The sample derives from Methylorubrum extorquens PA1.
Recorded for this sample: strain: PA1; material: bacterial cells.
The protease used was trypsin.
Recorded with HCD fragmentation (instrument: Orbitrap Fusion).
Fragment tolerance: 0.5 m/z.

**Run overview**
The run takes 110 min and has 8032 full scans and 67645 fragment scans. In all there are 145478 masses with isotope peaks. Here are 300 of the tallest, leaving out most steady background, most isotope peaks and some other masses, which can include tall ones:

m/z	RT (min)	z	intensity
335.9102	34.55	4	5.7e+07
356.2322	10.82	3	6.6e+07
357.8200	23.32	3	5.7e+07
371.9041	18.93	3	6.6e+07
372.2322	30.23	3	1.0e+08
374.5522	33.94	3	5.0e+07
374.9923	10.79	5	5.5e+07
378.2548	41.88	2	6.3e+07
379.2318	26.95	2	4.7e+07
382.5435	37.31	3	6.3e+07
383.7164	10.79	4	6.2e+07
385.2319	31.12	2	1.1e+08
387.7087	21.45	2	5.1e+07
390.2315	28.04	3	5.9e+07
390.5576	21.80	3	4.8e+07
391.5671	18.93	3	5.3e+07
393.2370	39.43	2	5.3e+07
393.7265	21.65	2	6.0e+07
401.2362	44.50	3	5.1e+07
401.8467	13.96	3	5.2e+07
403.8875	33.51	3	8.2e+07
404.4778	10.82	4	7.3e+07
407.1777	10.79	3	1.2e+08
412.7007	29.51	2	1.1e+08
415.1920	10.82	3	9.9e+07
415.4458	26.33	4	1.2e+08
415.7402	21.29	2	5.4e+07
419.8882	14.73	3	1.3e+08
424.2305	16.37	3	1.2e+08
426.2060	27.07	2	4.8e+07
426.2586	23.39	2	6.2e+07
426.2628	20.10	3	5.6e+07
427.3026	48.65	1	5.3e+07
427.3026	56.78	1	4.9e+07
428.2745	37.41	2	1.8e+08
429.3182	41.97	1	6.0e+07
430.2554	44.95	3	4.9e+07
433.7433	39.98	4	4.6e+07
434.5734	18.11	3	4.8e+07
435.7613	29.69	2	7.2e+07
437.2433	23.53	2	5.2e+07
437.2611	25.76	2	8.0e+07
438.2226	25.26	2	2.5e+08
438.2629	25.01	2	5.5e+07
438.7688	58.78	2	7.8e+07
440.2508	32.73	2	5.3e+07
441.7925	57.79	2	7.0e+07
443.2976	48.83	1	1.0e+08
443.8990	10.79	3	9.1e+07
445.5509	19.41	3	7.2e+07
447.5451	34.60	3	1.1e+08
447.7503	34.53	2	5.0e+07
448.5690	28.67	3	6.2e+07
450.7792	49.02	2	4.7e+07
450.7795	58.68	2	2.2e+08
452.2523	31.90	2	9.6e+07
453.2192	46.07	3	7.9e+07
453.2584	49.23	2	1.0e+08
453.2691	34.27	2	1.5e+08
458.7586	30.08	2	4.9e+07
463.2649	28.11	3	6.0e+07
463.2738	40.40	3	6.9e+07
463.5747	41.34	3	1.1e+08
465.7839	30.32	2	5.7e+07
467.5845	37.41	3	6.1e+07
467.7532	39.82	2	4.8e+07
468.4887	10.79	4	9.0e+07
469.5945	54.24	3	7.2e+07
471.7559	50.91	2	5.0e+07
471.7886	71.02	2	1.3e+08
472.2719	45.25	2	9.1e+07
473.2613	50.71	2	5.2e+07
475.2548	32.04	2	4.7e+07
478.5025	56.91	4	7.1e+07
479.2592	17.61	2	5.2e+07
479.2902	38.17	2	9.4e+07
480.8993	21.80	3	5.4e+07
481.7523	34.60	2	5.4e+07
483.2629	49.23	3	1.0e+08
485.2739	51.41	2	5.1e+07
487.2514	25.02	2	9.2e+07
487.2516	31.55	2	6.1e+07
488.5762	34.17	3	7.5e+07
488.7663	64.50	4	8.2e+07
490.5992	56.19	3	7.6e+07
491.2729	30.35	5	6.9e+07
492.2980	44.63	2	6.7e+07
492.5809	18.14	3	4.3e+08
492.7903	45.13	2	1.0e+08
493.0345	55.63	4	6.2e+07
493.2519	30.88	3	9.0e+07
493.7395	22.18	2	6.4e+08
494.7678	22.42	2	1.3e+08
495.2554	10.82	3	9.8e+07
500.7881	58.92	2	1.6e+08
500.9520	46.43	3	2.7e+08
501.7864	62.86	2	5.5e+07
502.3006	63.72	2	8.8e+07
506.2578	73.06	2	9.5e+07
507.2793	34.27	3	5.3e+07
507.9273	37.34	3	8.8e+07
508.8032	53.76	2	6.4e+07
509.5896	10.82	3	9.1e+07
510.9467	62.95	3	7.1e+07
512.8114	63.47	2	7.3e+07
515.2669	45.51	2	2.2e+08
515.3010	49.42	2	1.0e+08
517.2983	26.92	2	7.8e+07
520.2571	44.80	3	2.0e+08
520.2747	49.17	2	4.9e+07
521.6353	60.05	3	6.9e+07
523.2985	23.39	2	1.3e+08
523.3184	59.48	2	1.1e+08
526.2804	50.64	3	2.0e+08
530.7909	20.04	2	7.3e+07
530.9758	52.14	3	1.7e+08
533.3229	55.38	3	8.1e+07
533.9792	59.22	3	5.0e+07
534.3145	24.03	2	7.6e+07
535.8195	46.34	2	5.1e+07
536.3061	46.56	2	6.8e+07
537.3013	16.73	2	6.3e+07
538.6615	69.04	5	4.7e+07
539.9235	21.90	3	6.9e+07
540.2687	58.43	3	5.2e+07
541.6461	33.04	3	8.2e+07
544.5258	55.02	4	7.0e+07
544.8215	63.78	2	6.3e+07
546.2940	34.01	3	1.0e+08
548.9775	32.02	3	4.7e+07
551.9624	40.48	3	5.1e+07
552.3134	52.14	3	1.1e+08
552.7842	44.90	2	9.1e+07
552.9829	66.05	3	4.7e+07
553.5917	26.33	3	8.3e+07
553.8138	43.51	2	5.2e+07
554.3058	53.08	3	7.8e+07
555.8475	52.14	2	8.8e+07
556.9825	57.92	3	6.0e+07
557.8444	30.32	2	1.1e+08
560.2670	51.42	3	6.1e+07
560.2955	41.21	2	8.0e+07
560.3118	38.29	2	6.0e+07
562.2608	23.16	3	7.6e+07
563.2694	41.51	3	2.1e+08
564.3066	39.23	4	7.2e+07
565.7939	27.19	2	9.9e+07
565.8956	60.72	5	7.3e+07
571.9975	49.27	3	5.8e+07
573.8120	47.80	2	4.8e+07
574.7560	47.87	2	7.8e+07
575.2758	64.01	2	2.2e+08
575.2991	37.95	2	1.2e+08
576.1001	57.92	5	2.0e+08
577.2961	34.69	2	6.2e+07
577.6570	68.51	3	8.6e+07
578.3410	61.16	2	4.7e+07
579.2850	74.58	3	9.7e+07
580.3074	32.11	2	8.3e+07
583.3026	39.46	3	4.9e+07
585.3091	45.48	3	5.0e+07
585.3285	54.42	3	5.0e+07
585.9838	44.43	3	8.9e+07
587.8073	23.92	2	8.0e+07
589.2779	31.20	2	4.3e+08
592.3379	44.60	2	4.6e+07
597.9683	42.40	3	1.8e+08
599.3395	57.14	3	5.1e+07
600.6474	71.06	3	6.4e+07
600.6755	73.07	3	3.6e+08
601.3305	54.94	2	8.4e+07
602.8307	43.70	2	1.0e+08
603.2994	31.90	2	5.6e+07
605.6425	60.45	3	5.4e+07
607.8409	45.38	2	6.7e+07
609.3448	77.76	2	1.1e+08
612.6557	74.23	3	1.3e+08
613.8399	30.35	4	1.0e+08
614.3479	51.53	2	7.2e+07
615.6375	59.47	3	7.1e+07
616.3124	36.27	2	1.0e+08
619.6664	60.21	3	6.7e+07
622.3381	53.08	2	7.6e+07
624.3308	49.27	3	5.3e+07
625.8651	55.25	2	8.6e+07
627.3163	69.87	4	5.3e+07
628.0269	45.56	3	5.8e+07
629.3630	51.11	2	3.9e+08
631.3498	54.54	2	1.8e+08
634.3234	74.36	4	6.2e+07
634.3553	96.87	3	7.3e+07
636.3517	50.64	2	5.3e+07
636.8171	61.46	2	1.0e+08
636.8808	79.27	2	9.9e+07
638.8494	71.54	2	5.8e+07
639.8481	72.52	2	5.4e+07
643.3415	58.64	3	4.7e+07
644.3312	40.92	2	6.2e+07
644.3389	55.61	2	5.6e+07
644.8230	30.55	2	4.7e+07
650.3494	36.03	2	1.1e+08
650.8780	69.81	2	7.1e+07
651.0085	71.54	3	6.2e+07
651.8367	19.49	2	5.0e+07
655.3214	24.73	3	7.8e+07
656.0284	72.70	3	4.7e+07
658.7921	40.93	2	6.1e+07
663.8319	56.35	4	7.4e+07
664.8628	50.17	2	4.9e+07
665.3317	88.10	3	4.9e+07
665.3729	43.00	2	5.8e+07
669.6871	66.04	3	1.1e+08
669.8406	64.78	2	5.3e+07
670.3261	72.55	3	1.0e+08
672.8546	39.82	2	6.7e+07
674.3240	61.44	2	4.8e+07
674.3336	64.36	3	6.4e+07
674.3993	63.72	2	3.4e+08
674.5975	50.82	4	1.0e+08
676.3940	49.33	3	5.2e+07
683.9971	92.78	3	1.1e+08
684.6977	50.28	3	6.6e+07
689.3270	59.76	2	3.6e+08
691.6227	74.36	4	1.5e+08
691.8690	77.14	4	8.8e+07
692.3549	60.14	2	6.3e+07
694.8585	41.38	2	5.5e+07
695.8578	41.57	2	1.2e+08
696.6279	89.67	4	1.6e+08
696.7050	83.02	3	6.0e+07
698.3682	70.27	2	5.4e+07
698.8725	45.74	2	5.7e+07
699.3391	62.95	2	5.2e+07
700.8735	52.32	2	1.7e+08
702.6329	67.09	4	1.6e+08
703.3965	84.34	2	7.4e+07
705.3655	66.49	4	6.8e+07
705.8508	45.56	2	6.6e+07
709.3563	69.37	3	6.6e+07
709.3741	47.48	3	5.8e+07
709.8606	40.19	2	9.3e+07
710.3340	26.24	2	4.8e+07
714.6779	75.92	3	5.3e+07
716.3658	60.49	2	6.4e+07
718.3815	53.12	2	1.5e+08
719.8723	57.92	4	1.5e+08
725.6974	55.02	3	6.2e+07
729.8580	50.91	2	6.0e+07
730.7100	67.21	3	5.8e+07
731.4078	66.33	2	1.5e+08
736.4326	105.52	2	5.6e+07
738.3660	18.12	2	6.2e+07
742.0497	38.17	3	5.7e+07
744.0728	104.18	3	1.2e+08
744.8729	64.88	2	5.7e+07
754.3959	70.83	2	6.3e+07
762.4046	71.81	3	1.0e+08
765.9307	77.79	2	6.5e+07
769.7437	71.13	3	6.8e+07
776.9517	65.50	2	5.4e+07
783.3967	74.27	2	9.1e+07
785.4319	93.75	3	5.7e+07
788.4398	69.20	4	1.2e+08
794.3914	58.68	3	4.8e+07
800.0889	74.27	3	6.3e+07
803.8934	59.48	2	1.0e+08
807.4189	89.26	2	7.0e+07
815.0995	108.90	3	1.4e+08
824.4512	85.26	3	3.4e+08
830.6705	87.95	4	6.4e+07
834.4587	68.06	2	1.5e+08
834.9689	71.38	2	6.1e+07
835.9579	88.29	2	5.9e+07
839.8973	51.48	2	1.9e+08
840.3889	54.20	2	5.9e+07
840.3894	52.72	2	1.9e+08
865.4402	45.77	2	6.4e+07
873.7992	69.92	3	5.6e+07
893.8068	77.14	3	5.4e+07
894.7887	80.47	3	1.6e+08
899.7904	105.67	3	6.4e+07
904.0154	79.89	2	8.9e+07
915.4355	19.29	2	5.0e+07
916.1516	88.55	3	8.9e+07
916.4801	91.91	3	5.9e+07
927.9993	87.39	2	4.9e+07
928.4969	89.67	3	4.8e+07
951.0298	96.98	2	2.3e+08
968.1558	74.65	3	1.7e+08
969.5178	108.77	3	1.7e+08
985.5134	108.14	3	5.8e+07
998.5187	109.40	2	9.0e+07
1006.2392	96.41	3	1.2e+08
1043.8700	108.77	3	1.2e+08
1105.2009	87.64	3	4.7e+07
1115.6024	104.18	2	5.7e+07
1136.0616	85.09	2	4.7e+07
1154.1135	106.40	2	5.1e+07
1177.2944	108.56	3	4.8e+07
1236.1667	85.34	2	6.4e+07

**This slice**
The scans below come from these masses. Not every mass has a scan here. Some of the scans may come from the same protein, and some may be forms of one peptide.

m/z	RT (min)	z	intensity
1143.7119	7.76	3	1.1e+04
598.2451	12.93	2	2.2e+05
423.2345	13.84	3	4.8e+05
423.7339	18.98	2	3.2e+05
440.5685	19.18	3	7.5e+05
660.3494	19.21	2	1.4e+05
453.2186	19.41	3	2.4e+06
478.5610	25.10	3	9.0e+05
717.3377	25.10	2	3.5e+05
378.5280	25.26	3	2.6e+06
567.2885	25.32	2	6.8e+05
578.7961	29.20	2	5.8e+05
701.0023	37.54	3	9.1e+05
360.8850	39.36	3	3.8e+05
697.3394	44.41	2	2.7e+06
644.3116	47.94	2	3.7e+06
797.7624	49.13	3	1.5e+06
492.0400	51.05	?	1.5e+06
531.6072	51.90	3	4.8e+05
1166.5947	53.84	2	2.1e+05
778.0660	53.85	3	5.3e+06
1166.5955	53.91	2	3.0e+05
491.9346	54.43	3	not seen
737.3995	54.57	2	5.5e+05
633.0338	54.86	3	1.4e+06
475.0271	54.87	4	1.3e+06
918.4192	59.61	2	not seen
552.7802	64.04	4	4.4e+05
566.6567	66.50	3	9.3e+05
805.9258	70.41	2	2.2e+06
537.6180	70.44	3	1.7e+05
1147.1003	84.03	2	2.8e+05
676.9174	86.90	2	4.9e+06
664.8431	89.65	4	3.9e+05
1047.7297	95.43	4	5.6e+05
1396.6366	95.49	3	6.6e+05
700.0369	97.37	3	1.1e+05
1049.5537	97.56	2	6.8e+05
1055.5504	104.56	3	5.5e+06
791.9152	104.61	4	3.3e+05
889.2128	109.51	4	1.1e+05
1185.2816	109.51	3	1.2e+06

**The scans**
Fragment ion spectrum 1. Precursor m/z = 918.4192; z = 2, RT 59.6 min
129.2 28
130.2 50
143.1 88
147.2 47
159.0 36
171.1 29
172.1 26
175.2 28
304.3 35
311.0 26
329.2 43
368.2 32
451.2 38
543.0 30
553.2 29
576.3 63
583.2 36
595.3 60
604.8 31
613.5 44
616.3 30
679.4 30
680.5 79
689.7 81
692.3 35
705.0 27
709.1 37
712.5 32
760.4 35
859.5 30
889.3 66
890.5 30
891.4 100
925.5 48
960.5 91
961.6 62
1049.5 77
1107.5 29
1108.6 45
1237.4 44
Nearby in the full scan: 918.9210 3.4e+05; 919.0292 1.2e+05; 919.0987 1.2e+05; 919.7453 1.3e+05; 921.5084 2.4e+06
Call: VAGNEEEFAEDELVER
Confidence in the match: high, 90%
Labelled peaks:
960.5: y8
143.1: a2
889.3: y7
961.6: y8 M+1
583.2: b6-NH3
760.4: y6
304.3: y2
1107.5: y9
171.1: b2
175.2: y1

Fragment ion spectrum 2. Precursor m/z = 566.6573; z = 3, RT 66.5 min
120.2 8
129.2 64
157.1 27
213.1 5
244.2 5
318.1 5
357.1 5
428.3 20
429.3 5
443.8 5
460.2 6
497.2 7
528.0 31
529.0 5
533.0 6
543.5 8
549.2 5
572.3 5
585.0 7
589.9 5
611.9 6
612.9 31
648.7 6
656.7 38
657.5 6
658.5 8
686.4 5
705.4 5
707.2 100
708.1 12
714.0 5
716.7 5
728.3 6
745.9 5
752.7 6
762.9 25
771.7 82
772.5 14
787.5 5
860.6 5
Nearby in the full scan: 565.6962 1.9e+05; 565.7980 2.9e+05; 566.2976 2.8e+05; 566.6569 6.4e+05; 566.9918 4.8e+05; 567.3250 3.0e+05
Call: GVETSGITAIILDRPR
Confidence in the match: very high, 99%
Labelled peaks:
707.2: y13²⁺
771.7: y14²⁺
129.2: a2
656.7: y12²⁺ or y5
528.0: y9²⁺
612.9: y11²⁺
157.1: b2
762.9: b15²⁺ or y14-H2O²⁺
428.3: y3
543.5: y4
429.3: y3 M+1
714.0: b14²⁺

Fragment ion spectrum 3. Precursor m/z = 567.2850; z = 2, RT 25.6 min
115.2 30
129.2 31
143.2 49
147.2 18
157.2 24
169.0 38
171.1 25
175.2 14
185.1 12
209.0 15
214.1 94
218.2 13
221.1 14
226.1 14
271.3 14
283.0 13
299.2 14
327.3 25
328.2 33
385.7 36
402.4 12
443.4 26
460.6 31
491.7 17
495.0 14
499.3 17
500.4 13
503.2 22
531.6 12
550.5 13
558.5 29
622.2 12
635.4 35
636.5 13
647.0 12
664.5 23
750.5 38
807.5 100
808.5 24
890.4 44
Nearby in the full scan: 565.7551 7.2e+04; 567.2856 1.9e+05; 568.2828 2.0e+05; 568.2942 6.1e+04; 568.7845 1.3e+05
Call: AAALGDTGAMQK
Confidence in the match: very high, 99%
Labelled peaks:
807.5: y8
214.1: b3
143.2: b2
750.5: y7
635.4: y6
129.2: y1-H2O
460.6: y9²⁺
115.2: a2
558.5: p-H2O²⁺
327.3: b4
808.5: y8 M+1
147.2: y1
499.3: b6
636.5: y6 M+1

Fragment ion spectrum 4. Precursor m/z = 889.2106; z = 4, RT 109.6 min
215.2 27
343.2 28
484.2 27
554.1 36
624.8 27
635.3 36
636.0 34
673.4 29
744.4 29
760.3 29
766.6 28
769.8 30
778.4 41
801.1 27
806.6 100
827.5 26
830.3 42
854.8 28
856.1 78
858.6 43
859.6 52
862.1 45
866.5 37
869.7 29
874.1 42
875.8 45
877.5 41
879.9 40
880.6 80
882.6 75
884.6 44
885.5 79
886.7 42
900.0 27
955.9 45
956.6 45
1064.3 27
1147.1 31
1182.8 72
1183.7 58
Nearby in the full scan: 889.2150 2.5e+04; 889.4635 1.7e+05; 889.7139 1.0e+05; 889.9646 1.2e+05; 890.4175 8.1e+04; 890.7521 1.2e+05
Call: ATDLDIEVTETVAADVLDAGATTVPAHVIYDIVR
Confidence in the match: low, 60%
Alternatives: none of these (low, 40%)
Labelled peaks:
806.6: y15²⁺
1182.8: y10
955.9: y18²⁺
778.4: y6
877.5: y7
866.5: y25³⁺
900.0: y17²⁺ or y26³⁺
484.2: y4-H2O

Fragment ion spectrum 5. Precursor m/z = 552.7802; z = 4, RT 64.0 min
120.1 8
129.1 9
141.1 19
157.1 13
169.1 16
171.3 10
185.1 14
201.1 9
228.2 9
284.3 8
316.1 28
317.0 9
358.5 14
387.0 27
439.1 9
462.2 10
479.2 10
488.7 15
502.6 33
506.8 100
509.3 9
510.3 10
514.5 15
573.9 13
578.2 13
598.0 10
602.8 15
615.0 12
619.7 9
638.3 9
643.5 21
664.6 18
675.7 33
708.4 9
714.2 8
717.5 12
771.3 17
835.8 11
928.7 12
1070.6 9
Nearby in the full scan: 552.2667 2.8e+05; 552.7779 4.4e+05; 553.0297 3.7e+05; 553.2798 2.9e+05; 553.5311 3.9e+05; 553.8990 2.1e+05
Call: LAPADAENVEKFFEENRTK
Confidence in the match: high, 90%
Labelled peaks:
675.7: y17³⁺
643.5: b12²⁺
664.6: y10²⁺
771.3: y12²⁺
514.5: y12³⁺
185.1: b2
157.1: a2
928.7: y15²⁺
835.8: y13²⁺
462.2: y7²⁺
619.7: y15³⁺
1070.6: y8
129.1: y1-H2O
714.2: y11²⁺
120.1: immonium F

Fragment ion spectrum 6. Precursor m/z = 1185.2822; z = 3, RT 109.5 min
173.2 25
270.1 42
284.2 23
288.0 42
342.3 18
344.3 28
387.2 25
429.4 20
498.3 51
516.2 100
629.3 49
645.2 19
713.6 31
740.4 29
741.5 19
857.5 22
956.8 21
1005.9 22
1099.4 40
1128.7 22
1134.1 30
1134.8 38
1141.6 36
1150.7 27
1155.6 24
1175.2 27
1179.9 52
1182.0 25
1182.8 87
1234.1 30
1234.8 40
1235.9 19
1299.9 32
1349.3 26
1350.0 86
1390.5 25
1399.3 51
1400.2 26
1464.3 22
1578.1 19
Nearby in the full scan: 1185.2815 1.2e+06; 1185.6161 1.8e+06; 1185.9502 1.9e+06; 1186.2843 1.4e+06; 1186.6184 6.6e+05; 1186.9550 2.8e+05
Call: ATDLDIEVTETVAADVLDAGATTVPAHVIYDIVR
Confidence in the match: high, 90%
Labelled peaks:
516.2: b5
1182.8: y10
629.3: b6
270.1: b3-H2O
288.0: b3
1234.1: y24²⁺
1134.1: y22²⁺
740.4: b7-H2O
1349.3: y26²⁺
387.2: y3
173.2: b2
1005.9: y19²⁺
857.5: b8
429.4: b8²⁺

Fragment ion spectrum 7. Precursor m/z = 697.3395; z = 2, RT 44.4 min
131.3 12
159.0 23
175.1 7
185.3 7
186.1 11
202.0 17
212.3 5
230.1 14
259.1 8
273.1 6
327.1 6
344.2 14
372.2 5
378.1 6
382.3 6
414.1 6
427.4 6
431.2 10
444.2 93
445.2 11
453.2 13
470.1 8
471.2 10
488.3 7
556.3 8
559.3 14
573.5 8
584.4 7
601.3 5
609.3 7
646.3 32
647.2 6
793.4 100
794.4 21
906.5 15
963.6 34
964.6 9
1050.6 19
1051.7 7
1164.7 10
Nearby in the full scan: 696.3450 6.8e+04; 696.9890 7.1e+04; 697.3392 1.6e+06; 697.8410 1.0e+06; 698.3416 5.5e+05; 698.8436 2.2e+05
Call: SAANSGIFSDPTAR
Confidence in the match: very high, 99%
Labelled peaks:
793.4: y7
444.2: y4
963.6: y9
646.3: y6
159.0: b2
794.4: y7 M+1
1050.6: y10
202.0: a3
906.5: y8
230.1: b3
344.2: b4
559.3: y5
445.2: y4 M+1
1164.7: y11
471.2: b6-NH3
431.2: b5
964.6: y9 M+1
470.1: b6-H2O
584.4: b7-NH3
609.3: y12-H2O²⁺
1051.7: y10 M+1
488.3: b6
175.1: y1
414.1: b5-NH3
647.2: y6 M+1
327.1: b4-NH3
212.3: b3-H2O
601.3: b7

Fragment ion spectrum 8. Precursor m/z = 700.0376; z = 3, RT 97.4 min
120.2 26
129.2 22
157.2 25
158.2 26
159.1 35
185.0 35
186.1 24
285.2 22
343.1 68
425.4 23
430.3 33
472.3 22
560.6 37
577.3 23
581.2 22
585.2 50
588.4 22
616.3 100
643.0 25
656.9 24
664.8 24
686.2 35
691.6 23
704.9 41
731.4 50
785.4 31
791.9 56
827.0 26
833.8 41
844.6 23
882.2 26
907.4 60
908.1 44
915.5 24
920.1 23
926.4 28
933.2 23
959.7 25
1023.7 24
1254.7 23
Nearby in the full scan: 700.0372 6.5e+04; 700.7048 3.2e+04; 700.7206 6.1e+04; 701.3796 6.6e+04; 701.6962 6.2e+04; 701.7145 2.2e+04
Call: IAIGPGYPLGTVDLDWSPAR
Confidence in the match: high, 90%
Labelled peaks:
616.3: y5
343.1: y3
731.4: y6
185.0: b2
159.1: immonium W
430.3: y4
158.2: y1-NH3
157.2: a2 or y1-H2O
844.6: y7
1254.7: b13

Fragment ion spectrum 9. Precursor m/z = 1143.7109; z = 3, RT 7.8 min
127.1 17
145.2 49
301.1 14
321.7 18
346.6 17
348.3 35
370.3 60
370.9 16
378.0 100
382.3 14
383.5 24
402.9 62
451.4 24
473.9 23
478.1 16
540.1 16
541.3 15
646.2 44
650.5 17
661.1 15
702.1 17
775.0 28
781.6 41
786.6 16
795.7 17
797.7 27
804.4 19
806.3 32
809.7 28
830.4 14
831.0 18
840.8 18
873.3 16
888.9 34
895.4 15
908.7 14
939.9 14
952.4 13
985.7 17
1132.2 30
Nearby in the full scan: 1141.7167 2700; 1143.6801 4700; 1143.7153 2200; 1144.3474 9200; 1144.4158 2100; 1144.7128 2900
Call: none found

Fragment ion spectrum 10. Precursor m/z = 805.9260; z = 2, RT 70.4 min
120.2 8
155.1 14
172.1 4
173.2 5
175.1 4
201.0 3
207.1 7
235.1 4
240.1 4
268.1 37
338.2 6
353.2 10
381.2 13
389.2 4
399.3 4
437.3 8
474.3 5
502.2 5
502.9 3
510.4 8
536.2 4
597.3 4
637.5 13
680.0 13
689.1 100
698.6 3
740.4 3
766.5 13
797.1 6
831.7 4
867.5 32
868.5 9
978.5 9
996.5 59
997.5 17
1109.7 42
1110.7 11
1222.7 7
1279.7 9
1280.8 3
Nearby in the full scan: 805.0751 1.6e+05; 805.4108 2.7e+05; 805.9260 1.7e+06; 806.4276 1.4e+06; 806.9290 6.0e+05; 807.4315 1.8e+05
Call: FSPGLIETETVVYR
Confidence in the match: very high, 99%
Labelled peaks:
689.1: y12²⁺
996.5: y8
1109.7: y9
867.5: y7
997.5: y8 M+1
680.0: y12-H2O²⁺
766.5: y6
637.5: y5
1110.7: y9 M+1
1279.7: y11
868.5: y7 M+1
978.5: y8-H2O
437.3: y3
207.1: a2
1222.7: y10
338.2: y2
797.1: p-H2O²⁺
474.3: a5
502.2: b5
389.2: b4
597.3: b6-H2O
235.1: b2
536.2: y4
175.1: y1
1280.8: y11 M+1

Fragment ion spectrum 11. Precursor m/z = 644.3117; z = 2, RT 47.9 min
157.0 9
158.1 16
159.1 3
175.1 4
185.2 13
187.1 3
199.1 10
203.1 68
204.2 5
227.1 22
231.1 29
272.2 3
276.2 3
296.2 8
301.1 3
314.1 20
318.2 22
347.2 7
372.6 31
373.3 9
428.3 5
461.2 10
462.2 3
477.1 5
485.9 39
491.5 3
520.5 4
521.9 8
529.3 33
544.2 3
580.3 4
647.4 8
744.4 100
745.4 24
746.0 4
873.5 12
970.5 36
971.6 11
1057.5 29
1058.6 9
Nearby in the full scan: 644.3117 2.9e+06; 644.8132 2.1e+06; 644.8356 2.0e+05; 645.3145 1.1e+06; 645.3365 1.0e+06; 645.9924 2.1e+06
Call: MVSPEPWNATR
Confidence in the match: very high, 99%
Labelled peaks:
744.4: y6
203.1: a2
485.9: y8²⁺
970.5: y8
529.3: y9²⁺
372.6: y6²⁺
1057.5: y9
231.1: b2
745.4: y6 M+1
318.2: b3
158.1: y1-NH3
873.5: y7
971.6: y8 M+1
461.2: y4
1058.6: y9 M+1
647.4: y5
347.2: y3
428.3: y7-H2O²⁺
175.1: y1
544.2: b5
276.2: y2
462.2: y4 M+1

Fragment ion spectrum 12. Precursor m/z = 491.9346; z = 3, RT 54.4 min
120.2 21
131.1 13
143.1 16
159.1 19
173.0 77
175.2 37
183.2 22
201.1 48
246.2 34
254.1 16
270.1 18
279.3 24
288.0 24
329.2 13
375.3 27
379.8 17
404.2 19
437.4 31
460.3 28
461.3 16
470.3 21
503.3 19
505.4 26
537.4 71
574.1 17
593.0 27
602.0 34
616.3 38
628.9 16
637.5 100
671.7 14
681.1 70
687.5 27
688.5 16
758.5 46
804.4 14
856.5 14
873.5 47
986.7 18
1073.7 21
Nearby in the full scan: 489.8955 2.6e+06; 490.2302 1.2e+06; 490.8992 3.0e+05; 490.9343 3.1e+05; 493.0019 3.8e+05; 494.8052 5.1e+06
Call: LSAESLDAALKEAR
Confidence in the match: very high, 99%
Labelled peaks:
637.5: y12²⁺
173.0: a2
537.4: y10²⁺
681.1: y13²⁺
201.1: b2
873.5: y8
758.5: y7
616.3: y5
175.2: y1
602.0: y11²⁺
246.2: y2
437.4: y8²⁺
460.3: a5
375.3: y3
593.0: y11-H2O²⁺
687.5: y6
183.2: b2-H2O
1073.7: y10
470.3: b5-H2O
503.3: y4
986.7: y9
379.8: y7²⁺
856.5: y8-NH3

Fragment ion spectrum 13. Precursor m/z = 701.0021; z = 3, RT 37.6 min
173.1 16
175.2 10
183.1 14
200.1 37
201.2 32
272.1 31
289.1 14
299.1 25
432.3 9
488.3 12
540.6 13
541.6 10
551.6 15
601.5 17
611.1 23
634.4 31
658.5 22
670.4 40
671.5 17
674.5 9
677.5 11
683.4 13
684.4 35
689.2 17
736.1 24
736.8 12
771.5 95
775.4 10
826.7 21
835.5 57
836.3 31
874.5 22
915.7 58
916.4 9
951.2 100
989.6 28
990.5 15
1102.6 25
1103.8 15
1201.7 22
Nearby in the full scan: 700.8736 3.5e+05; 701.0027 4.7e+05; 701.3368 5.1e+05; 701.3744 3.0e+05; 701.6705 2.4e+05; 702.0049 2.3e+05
Call: AEAC(+57.02)QAMGSDRLHGEILSR
Confidence in the match: very high, 99%
Labelled peaks:
951.2: y17²⁺
771.5: y14²⁺
915.7: y16²⁺
835.5: y15²⁺
670.4: y12²⁺
634.4: y17³⁺
272.1: b3
736.1: y13²⁺
173.1: a2
183.1: b2-H2O
540.6: y9²⁺
488.3: y4
677.5: y18³⁺
175.2: y1
674.5: y6
432.3: b4

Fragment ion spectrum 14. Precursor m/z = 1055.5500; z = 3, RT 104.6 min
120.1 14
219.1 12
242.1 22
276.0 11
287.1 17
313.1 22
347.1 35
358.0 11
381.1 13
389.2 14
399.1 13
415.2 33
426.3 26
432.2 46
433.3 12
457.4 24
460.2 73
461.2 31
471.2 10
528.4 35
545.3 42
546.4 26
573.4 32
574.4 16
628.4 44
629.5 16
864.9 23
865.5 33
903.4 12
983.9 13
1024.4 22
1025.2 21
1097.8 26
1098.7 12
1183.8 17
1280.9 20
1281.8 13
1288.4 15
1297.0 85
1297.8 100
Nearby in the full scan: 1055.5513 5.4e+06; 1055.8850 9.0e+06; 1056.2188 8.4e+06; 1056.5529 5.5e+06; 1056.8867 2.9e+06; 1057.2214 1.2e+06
Call: FALGALPEGDFPDLAAGELPHSFAIPAAELK
Confidence in the match: high, 90%
Labelled peaks:
1297.0: y25²⁺
460.2: y4 or b5
628.4: y6
573.4: b6
1097.8: y21²⁺
864.9: y25³⁺
1024.4: y20²⁺
1280.9: y12
1183.8: y11 or y23²⁺
629.5: y6 M+1
120.1: immonium F
389.2: y3 or b4
1281.8: y12 M+1
219.1: b2

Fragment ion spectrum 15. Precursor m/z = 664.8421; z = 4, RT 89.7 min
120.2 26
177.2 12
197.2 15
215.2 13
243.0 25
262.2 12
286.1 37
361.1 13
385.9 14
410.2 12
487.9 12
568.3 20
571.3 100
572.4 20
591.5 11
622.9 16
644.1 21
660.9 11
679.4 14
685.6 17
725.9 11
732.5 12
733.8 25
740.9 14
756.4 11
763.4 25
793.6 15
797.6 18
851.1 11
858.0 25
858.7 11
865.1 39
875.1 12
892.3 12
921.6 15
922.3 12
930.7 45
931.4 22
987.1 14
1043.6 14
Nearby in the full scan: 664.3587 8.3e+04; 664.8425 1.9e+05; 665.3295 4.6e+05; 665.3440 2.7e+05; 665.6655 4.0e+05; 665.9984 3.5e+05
Call: EKEADQAAVDAMRAELMLLPIEGR
Confidence in the match: high, 90%
Labelled peaks:
571.3: y5
930.7: b17²⁺
865.1: b16²⁺
286.1: y5²⁺
733.8: y20³⁺
858.0: y15²⁺
572.4: y5 M+1
797.6: y7
921.6: b17-H2O²⁺
1043.6: b19²⁺
987.1: b18²⁺
361.1: y3

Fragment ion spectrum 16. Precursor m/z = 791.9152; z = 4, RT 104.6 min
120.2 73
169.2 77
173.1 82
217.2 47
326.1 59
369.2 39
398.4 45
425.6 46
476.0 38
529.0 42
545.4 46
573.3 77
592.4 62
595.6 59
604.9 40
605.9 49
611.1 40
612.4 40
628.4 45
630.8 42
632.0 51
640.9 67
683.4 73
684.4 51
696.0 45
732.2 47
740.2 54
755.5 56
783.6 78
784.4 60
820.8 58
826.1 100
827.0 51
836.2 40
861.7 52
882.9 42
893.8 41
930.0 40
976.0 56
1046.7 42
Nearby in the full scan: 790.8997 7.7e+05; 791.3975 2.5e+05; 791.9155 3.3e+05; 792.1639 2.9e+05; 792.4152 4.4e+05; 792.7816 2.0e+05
Call: FALGALPEGDFPDLAAGELPHSFAIPAAELK
Confidence in the match: high, 90%
Labelled peaks:
826.1: y16²⁺
573.3: b6
120.2: immonium F
683.4: y20³⁺
861.7: y17²⁺
732.2: y21³⁺
628.4: y6
1046.7: y10

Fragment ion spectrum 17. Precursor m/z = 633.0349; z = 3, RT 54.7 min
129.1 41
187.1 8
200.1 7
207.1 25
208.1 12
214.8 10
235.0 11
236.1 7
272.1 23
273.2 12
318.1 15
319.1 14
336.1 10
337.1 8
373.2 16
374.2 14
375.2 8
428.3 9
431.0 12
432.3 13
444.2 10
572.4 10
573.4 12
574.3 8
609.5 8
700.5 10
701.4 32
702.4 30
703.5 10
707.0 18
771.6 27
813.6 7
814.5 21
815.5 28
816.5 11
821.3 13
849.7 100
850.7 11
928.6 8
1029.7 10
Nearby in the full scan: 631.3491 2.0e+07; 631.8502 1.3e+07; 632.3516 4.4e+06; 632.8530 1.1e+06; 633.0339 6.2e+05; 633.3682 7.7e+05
Compared with scan 2, the neutral mass is about 199.13 Da heavier. The peaks in common include that scan's y3, y13²⁺ and y14²⁺. Shifted by that mass, divided by the ion's charge: that scan's b14²⁺ to 813.6 (b16²⁺ here).
Call: AKGVETSGITAIILDRPR
Confidence in the match: high, 90%
Labelled peaks:
849.7: y16²⁺
129.1: b3²⁺
771.6: y14²⁺
272.1: y2
707.0: y13²⁺
821.3: y15²⁺
214.8: y3²⁺
428.3: y3
609.5: y17³⁺
200.1: b2
813.6: b16²⁺

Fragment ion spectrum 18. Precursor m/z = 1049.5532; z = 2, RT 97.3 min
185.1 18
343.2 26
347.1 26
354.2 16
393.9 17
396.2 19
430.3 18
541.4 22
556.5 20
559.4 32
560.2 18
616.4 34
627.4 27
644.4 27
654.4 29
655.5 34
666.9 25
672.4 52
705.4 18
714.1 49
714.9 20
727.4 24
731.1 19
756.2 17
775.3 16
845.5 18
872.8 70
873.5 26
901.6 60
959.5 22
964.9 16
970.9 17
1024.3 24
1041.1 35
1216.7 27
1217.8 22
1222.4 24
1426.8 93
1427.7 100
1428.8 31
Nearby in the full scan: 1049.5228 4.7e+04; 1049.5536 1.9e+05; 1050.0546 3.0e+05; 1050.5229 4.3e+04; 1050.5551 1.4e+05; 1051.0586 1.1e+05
The same neutral mass as scan 8, in a different charge state and at about the same time. Shared peaks include scan 8's b2, y3, y4 and y5.
Call: IAIGPGYPLGTVDLDWSPAR
Confidence in the match: very high, 99%
Labelled peaks:
1427.7: y13 M+1
1426.8: y13
872.8: y16²⁺
672.4: b7
714.1: y13²⁺
616.4: y5
654.4: b7-H2O
644.4: a7
1216.7: y11
343.2: y3
959.5: y8
1217.8: y11 M+1
185.1: b2
430.3: y4

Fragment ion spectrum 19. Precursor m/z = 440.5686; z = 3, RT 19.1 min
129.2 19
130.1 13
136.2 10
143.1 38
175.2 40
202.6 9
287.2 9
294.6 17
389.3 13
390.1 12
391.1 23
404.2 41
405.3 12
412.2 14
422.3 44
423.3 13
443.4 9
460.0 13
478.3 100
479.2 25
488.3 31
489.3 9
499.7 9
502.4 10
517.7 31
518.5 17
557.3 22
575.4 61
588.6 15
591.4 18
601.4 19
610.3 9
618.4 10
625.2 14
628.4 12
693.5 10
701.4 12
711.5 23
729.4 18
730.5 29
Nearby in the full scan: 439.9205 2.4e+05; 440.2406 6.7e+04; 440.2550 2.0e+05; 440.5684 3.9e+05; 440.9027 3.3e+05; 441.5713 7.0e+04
Call: AVDRVSTISSER
Confidence in the match: very high, 99%
Labelled peaks:
478.3: y4
575.4: y10²⁺
175.2: y1
143.1: a2
517.7: y9²⁺
479.2: y4 M+1
391.1: y3
591.4: y5
729.4: b7
625.2: y11²⁺
628.4: b6
287.2: y2-NH3

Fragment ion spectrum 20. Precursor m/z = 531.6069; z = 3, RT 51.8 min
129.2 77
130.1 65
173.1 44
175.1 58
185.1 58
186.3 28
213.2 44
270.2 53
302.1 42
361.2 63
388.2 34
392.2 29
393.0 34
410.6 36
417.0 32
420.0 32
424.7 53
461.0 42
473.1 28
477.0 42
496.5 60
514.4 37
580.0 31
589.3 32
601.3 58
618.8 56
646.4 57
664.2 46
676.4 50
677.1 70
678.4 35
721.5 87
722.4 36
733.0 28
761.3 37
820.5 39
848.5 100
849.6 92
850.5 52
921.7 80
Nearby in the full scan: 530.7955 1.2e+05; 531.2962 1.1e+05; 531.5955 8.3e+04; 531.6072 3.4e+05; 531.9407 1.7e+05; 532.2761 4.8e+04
Call: AGIDWETVGPTYRK
Confidence in the match: very high, 99%
Labelled peaks:
721.5: y6
921.7: y8
129.2: b2 or y1-H2O
618.8: y10²⁺
676.4: y11²⁺
664.2: y5
820.5: y7
761.3: y13²⁺
410.6: y7²⁺
722.4: y6 M+1
733.0: y12²⁺

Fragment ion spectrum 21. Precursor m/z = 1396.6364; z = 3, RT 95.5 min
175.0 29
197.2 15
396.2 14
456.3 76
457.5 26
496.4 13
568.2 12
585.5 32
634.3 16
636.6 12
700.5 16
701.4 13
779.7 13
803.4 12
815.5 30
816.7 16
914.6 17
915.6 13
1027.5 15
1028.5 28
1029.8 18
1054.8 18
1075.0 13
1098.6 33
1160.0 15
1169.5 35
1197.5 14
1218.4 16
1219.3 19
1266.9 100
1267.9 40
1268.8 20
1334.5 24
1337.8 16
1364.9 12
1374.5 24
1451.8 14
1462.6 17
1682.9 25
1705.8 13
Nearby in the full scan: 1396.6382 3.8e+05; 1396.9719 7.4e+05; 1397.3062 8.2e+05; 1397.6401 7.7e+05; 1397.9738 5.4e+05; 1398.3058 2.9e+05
Call: MGC(+57.02)DWHGTSADGVTVEPVYC(+57.02)LGLC(+57.02)ANAPAALVDDEPLAR
Confidence in the match: high, 90%
Labelled peaks:
1266.9: y12
456.3: y4
1267.9: y12 M+1
1169.5: y11
1098.6: y10
585.5: y5
815.5: y7
175.0: y1
457.5: y4 M+1
1682.9: y16
1374.5: b13
1054.8: y20-H2O²⁺
914.6: y8
1337.8: y13
1218.4: b11
700.5: y6
1027.5: y9
1451.8: y14

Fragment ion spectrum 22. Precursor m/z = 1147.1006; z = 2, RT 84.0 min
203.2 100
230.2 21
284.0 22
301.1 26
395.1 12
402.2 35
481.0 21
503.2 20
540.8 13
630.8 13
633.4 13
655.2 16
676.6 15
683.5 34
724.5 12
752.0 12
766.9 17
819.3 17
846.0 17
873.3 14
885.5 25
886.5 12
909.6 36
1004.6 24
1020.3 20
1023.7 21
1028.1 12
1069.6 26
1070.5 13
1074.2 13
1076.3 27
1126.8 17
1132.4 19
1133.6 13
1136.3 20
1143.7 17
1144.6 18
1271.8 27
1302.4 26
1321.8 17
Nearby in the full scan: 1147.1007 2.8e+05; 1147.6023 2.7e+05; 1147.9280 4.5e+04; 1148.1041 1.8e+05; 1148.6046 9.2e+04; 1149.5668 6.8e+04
Call: EKAPAILADLPTTSPLATQGDPS
Confidence in the match: high, 90%
Labelled peaks:
203.2: y2
909.6: b9
1271.8: y13
301.1: y3-NH3 or a3
885.5: y9
1004.6: b10-H2O
230.2: a2
503.2: y5
1321.8: b13
886.5: y9 M+1

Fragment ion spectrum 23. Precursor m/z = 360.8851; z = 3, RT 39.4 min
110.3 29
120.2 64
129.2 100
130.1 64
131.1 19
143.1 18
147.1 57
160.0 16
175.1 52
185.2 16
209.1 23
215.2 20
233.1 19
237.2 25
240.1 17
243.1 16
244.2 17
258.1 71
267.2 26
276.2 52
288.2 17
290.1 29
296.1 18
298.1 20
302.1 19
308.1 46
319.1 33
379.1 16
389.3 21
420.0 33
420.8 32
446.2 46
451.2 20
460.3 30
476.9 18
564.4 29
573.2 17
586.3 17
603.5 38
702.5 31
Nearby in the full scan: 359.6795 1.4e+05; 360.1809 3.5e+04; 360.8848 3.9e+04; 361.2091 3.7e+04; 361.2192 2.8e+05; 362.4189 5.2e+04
Call: AGLHVTLIEK
Confidence in the match: very high, 99%
Labelled peaks:
129.2: b2
147.1: y1
276.2: y2
603.5: y5
702.5: y6
110.3: immonium H
290.1: b6²⁺
389.3: y3
476.9: y8²⁺

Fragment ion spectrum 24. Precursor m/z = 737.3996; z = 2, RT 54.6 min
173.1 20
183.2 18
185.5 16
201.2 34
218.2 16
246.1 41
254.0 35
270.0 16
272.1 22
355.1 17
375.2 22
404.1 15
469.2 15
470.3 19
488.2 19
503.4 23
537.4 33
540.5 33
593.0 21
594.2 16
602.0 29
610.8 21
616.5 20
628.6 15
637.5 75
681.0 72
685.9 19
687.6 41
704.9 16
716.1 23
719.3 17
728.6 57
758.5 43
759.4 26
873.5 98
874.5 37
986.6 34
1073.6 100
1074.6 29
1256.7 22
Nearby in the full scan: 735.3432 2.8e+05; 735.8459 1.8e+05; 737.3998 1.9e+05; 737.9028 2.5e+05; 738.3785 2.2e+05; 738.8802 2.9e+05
Same neutral mass as scan 12, at another charge and at about the same time. Shared peaks include scan 12's y7, y8, y9, y10, y10²⁺, y11²⁺, y12²⁺ and y13²⁺.
Call: LSAESLDAALKEAR
Confidence in the match: very high, 99%
Labelled peaks:
1073.6: y10
873.5: y8
637.5: y12²⁺
681.0: y13²⁺
728.6: p-H2O²⁺
758.5: y7
246.1: y2
687.6: y6
874.5: y8 M+1
986.6: y9
201.2: b2
537.4: y10²⁺
602.0: y11²⁺
1074.6: y10 M+1
759.4: y7 M+1
503.4: y4
1256.7: y12-NH3
375.2: y3
272.1: b3
593.0: y11-H2O²⁺
173.1: a2
616.5: y5
488.2: b5
470.3: b5-H2O
183.2: b2-H2O
628.6: y12-H2O²⁺

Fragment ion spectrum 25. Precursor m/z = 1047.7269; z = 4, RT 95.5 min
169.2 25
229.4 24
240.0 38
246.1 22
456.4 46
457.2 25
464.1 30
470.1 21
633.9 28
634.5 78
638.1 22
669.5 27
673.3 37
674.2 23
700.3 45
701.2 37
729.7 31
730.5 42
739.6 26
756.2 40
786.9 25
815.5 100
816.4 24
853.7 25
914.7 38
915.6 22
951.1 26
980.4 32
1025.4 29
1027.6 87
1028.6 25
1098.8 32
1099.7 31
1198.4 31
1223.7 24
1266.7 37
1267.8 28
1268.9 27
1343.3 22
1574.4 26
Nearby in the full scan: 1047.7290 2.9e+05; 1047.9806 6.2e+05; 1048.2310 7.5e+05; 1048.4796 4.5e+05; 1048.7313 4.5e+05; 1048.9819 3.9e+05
Same neutral mass as scan 21, in a different charge state and at about the same time. Shared peaks include that scan's y4, y6, y7, y8, y9, y10 and y12.
Call: MGC(+57.02)DWHGTSADGVTVEPVYC(+57.02)LGLC(+57.02)ANAPAALVDDEPLAR
Confidence in the match: high, 90%
Labelled peaks:
815.5: y7
1027.6: y9
456.4: y4
700.3: y6
914.7: y8
1266.7: y12
1098.8: y10
464.1: b4
633.9: y12²⁺
1267.8: y12 M+1
669.5: y13²⁺
1028.6: y9 M+1
816.4: y7 M+1
915.6: y8 M+1
638.1: b12²⁺
246.1: y2

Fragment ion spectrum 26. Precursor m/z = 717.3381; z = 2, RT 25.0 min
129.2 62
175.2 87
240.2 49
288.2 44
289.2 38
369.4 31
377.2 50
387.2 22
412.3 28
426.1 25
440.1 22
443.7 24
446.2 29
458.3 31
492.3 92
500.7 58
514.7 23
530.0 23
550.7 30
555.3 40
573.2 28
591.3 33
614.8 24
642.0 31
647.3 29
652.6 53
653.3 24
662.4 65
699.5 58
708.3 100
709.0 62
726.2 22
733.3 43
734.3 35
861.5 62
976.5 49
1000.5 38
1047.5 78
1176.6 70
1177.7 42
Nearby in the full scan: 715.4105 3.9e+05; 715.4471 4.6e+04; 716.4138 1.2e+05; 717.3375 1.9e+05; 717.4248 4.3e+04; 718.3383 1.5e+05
Call: EKEADQAAVDAMR
Confidence in the match: very high, 99%
Labelled peaks:
708.3: p-H2O²⁺
492.3: y4
175.2: y1
1047.5: y10
1176.6: y11
662.4: y6
861.5: y8
377.2: y3
240.2: b2-H2O
976.5: y9
288.2: y2-H2O
733.3: y7
1177.7: y11 M+1
555.3: b5-H2O
591.3: y5
458.3: b4
573.2: b5
387.2: b3
440.1: b4-H2O

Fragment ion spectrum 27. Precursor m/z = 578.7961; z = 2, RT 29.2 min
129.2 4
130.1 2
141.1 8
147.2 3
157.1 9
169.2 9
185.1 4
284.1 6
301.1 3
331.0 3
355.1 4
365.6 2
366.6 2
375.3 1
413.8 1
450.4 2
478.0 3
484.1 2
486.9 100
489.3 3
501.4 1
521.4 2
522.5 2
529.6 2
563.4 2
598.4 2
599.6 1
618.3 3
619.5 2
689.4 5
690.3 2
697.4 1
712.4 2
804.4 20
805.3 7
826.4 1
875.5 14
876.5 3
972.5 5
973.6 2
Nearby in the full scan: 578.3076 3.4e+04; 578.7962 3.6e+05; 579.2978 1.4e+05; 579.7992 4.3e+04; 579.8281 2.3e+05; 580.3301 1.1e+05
Call: LAPADAENVEK
Confidence in the match: very high, 99%
Labelled peaks:
486.9: y9²⁺
804.4: y7
875.5: y8
157.1: a2
805.3: y7 M+1
689.4: y6
972.5: y9
129.2: y1-H2O
185.1: b2
489.3: y4
876.5: y8 M+1
147.2: y1
618.3: y5
522.5: y10²⁺
690.3: y6 M+1
619.5: y5 M+1
973.6: y9 M+1
375.3: y3

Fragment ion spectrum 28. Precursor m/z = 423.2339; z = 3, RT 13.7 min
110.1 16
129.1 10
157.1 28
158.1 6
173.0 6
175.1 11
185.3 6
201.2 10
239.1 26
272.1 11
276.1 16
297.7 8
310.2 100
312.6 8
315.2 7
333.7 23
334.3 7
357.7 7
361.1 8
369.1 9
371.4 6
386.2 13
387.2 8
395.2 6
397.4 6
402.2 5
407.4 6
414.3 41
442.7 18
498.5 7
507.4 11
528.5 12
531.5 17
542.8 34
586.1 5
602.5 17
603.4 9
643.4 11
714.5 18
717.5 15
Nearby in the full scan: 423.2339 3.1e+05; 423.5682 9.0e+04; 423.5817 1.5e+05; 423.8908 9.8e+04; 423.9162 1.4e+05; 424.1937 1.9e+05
Call: RASVHDAGISVR
Confidence in the match: very high, 99%
Labelled peaks:
414.3: b4
157.1: y1-H2O
333.7: b6²⁺
531.5: y5
602.5: y6
110.1: immonium H
717.5: y7
386.2: a4
175.1: y1
129.1: a1
369.1: b7²⁺
603.4: y6 M+1
361.1: y3
315.2: b3
371.4: y11³⁺

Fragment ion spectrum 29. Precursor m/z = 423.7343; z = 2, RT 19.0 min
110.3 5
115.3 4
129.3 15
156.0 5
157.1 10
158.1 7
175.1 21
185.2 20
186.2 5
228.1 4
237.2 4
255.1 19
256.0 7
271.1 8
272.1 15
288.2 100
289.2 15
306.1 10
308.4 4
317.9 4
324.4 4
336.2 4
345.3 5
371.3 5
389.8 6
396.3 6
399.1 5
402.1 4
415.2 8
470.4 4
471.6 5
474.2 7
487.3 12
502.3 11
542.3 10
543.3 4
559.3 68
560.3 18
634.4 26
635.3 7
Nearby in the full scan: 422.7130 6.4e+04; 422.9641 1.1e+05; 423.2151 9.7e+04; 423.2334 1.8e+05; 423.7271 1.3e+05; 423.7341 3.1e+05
Call: RMGVDIR
Confidence in the match: very high, 98%
Labelled peaks:
288.2: y2 or b2
559.3: y5
175.1: y1
560.3: y5 M+1
502.3: y4
542.3: y5-NH3 or b5-NH3
157.1: y1-H2O

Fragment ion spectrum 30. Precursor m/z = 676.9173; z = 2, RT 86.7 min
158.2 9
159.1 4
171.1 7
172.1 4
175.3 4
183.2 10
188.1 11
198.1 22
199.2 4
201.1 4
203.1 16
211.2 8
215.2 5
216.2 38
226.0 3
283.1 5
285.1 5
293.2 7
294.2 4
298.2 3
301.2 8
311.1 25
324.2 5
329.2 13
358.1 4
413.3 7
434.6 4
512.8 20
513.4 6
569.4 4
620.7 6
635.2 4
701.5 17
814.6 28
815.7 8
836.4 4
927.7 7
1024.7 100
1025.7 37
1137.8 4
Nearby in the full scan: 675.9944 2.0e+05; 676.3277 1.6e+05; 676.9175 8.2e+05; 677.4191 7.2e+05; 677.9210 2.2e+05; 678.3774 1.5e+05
Call: NTIPILSNVLLR
Confidence in the match: very high, 99%
Labelled peaks:
1024.7: y9
216.2: b2
1025.7: y9 M+1
814.6: y7
311.1: b3-H2O
198.1: b2-H2O
512.8: y9²⁺
701.5: y6
329.2: b3
188.1: a2
158.2: y1-NH3
301.2: a3
815.7: y7 M+1
927.7: y8
175.3: y1
1137.8: y10
836.4: b8-NH3
569.4: y10²⁺

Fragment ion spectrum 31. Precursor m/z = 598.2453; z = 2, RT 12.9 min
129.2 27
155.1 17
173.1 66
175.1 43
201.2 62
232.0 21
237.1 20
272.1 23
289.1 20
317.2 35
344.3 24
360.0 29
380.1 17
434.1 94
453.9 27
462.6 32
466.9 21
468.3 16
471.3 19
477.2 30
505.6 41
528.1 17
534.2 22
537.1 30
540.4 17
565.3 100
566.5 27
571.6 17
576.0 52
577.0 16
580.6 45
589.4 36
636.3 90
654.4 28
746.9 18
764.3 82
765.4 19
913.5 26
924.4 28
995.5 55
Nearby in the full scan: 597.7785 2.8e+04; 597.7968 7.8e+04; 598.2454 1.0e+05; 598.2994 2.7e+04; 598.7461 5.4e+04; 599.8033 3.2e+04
Against scan 13, this peptide measures about 905.51 Da lighter. The peaks in common include that scan's b3 and y1. Shifted by that mass, divided by the ion's charge: scan 13's y16²⁺ to 462.6 (y8²⁺ here).
Call: AEAC(+57.02)QAMGSDR
Confidence in the match: very high, 99%
Labelled peaks:
565.3: y5
434.1: y4
636.3: y6
764.3: y7
173.1: a2
201.2: b2
995.5: y9
175.1: y1
589.4: p-H2O²⁺
462.6: y8²⁺
924.4: y8
272.1: b3
765.4: y7 M+1

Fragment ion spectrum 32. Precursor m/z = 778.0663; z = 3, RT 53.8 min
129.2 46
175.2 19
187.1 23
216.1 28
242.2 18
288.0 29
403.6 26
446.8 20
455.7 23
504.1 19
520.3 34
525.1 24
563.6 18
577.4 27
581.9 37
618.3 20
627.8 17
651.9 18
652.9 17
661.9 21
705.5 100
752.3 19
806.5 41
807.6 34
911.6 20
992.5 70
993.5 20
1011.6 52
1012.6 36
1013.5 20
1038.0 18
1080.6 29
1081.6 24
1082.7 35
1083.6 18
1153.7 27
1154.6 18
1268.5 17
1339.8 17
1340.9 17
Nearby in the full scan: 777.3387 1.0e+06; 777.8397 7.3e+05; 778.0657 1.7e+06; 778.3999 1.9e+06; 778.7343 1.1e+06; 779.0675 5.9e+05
Call: KLPEGAQVSLETSGETGQMTIR
Confidence in the match: high, 90%
Labelled peaks:
705.5: y6
992.5: y9
806.5: y7
581.9: y11-H2O²⁺
520.3: y4
288.0: y2
525.1: b5
455.7: b9²⁺
661.9: b13-H2O²⁺
993.5: y9 M+1
618.3: b12-H2O²⁺
175.2: y1
242.2: b2
627.8: b12²⁺
1340.9: b13

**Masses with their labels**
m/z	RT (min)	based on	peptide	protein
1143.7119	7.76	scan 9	not assigned	-
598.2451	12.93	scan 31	AEAC(+57.02)QAMGSDR	fdh2C
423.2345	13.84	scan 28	RASVHDAGISVR	UPF0260 protein BK022_08850 (A0A1S1P6X7)
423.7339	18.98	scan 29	RMGVDIR	crtI
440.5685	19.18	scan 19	AVDRVSTISSER	Beta sliding clamp (A0A1S1P3S5)
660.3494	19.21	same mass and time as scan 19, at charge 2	AVDRVSTISSER	Beta sliding clamp (A0A1S1P3S5)
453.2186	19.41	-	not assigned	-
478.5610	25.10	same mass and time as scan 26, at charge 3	EKEADQAAVDAMR	glpX
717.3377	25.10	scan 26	EKEADQAAVDAMR	glpX
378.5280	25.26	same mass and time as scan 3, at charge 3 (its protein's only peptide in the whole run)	AAALGDTGAMQK	Beta-lactamase (A0A2N9ASB3) (rests on one peptide)
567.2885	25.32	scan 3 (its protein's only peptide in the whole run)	AAALGDTGAMQK	Beta-lactamase (A0A2N9ASB3) (rests on one peptide)
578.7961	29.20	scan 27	LAPADAENVEK	crtI
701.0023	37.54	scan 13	AEAC(+57.02)QAMGSDRLHGEILSR	fdh2C
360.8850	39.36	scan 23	AGLHVTLIEK	crtI
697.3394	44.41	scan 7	SAANSGIFSDPTAR	glpX
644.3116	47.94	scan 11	MVSPEPWNATR	fdh2C
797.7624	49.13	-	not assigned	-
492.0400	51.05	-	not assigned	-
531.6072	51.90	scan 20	AGIDWETVGPTYRK	crtI
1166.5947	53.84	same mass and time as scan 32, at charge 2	KLPEGAQVSLETSGETGQMTIR	Beta sliding clamp (A0A1S1P3S5)
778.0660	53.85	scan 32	KLPEGAQVSLETSGETGQMTIR	Beta sliding clamp (A0A1S1P3S5)
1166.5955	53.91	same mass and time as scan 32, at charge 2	KLPEGAQVSLETSGETGQMTIR	Beta sliding clamp (A0A1S1P3S5)
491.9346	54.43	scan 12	LSAESLDAALKEAR	fdh2C
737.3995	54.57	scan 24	LSAESLDAALKEAR	fdh2C
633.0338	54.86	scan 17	AKGVETSGITAIILDRPR	glpX
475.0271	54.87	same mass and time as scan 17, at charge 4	AKGVETSGITAIILDRPR	glpX
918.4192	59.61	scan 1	VAGNEEEFAEDELVER	UPF0260 protein BK022_08850 (A0A1S1P6X7)
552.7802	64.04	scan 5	LAPADAENVEKFFEENRTK	crtI
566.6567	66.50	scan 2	GVETSGITAIILDRPR	glpX
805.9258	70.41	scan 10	FSPGLIETETVVYR	glpX
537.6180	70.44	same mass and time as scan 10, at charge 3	FSPGLIETETVVYR	glpX
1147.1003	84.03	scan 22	EKAPAILADLPTTSPLATQGDPS	crtI
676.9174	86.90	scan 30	NTIPILSNVLLR	Beta sliding clamp (A0A1S1P3S5)
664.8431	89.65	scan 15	EKEADQAAVDAMRAELMLLPIEGR	glpX
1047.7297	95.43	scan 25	MGC(+57.02)DWHGTSADGVTVEPVYC(+57.02)LGLC(+57.02)ANAPAALVDDEPLAR	fdh2C
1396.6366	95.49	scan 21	MGC(+57.02)DWHGTSADGVTVEPVYC(+57.02)LGLC(+57.02)ANAPAALVDDEPLAR	fdh2C
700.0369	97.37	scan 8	IAIGPGYPLGTVDLDWSPAR	glpX
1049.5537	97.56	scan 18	IAIGPGYPLGTVDLDWSPAR	glpX
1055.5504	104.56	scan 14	FALGALPEGDFPDLAAGELPHSFAIPAAELK	Beta sliding clamp (A0A1S1P3S5)
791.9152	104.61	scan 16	FALGALPEGDFPDLAAGELPHSFAIPAAELK	Beta sliding clamp (A0A1S1P3S5)
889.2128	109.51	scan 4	ATDLDIEVTETVAADVLDAGATTVPAHVIYDIVR (uncertain)	Beta sliding clamp (A0A1S1P3S5), if the peptide is right
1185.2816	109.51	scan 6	ATDLDIEVTETVAADVLDAGATTVPAHVIYDIVR	Beta sliding clamp (A0A1S1P3S5)

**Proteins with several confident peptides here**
- Scans 1 and 28: 2 peptides of UPF0260 protein BK022_08850 (BK022_08850, A0A1S1P6X7, Methylorubrum extorquens). These scans cover residues 116-127 and 130-145 of its 154 residues.
- Scans 2, 7, 8, 10, 15, 17, 18 and 26: 7 peptides of Fructose-1,6-bisphosphatase (glpX, A0A1S1NZH6, Methylorubrum extorquens). These scans cover residues 2-15, 41-64, 135-154, 162-179 and 297-310 of its 331 residues.
- Scans 5, 20, 22, 23, 27 and 29: 6 peptides of Phytoene desaturase (crtI, A0AAX3WDA2, Methylorubrum extorquens). These scans cover residues 35-44, 130-148, 251-257, 398-411 and 508-530 of its 530 residues.
- Scans 6, 14, 16, 19, 30 and 32: 5 peptides of Beta sliding clamp (BK022_04225, A0A1S1P3S5, Methylorubrum extorquens). These scans cover residues 25-36, 46-101, 107-137 and 273-284 of its 373 residues. Scan 4 may belong here too.
- Scans 11, 12, 13, 21, 24, 25 and 31: 5 peptides of Formate dehydrogenase subunit gamma (fdh2C, Q84FW3, Methylorubrum extorquens). These scans cover residues 1-11 and 85-156 of its 157 residues.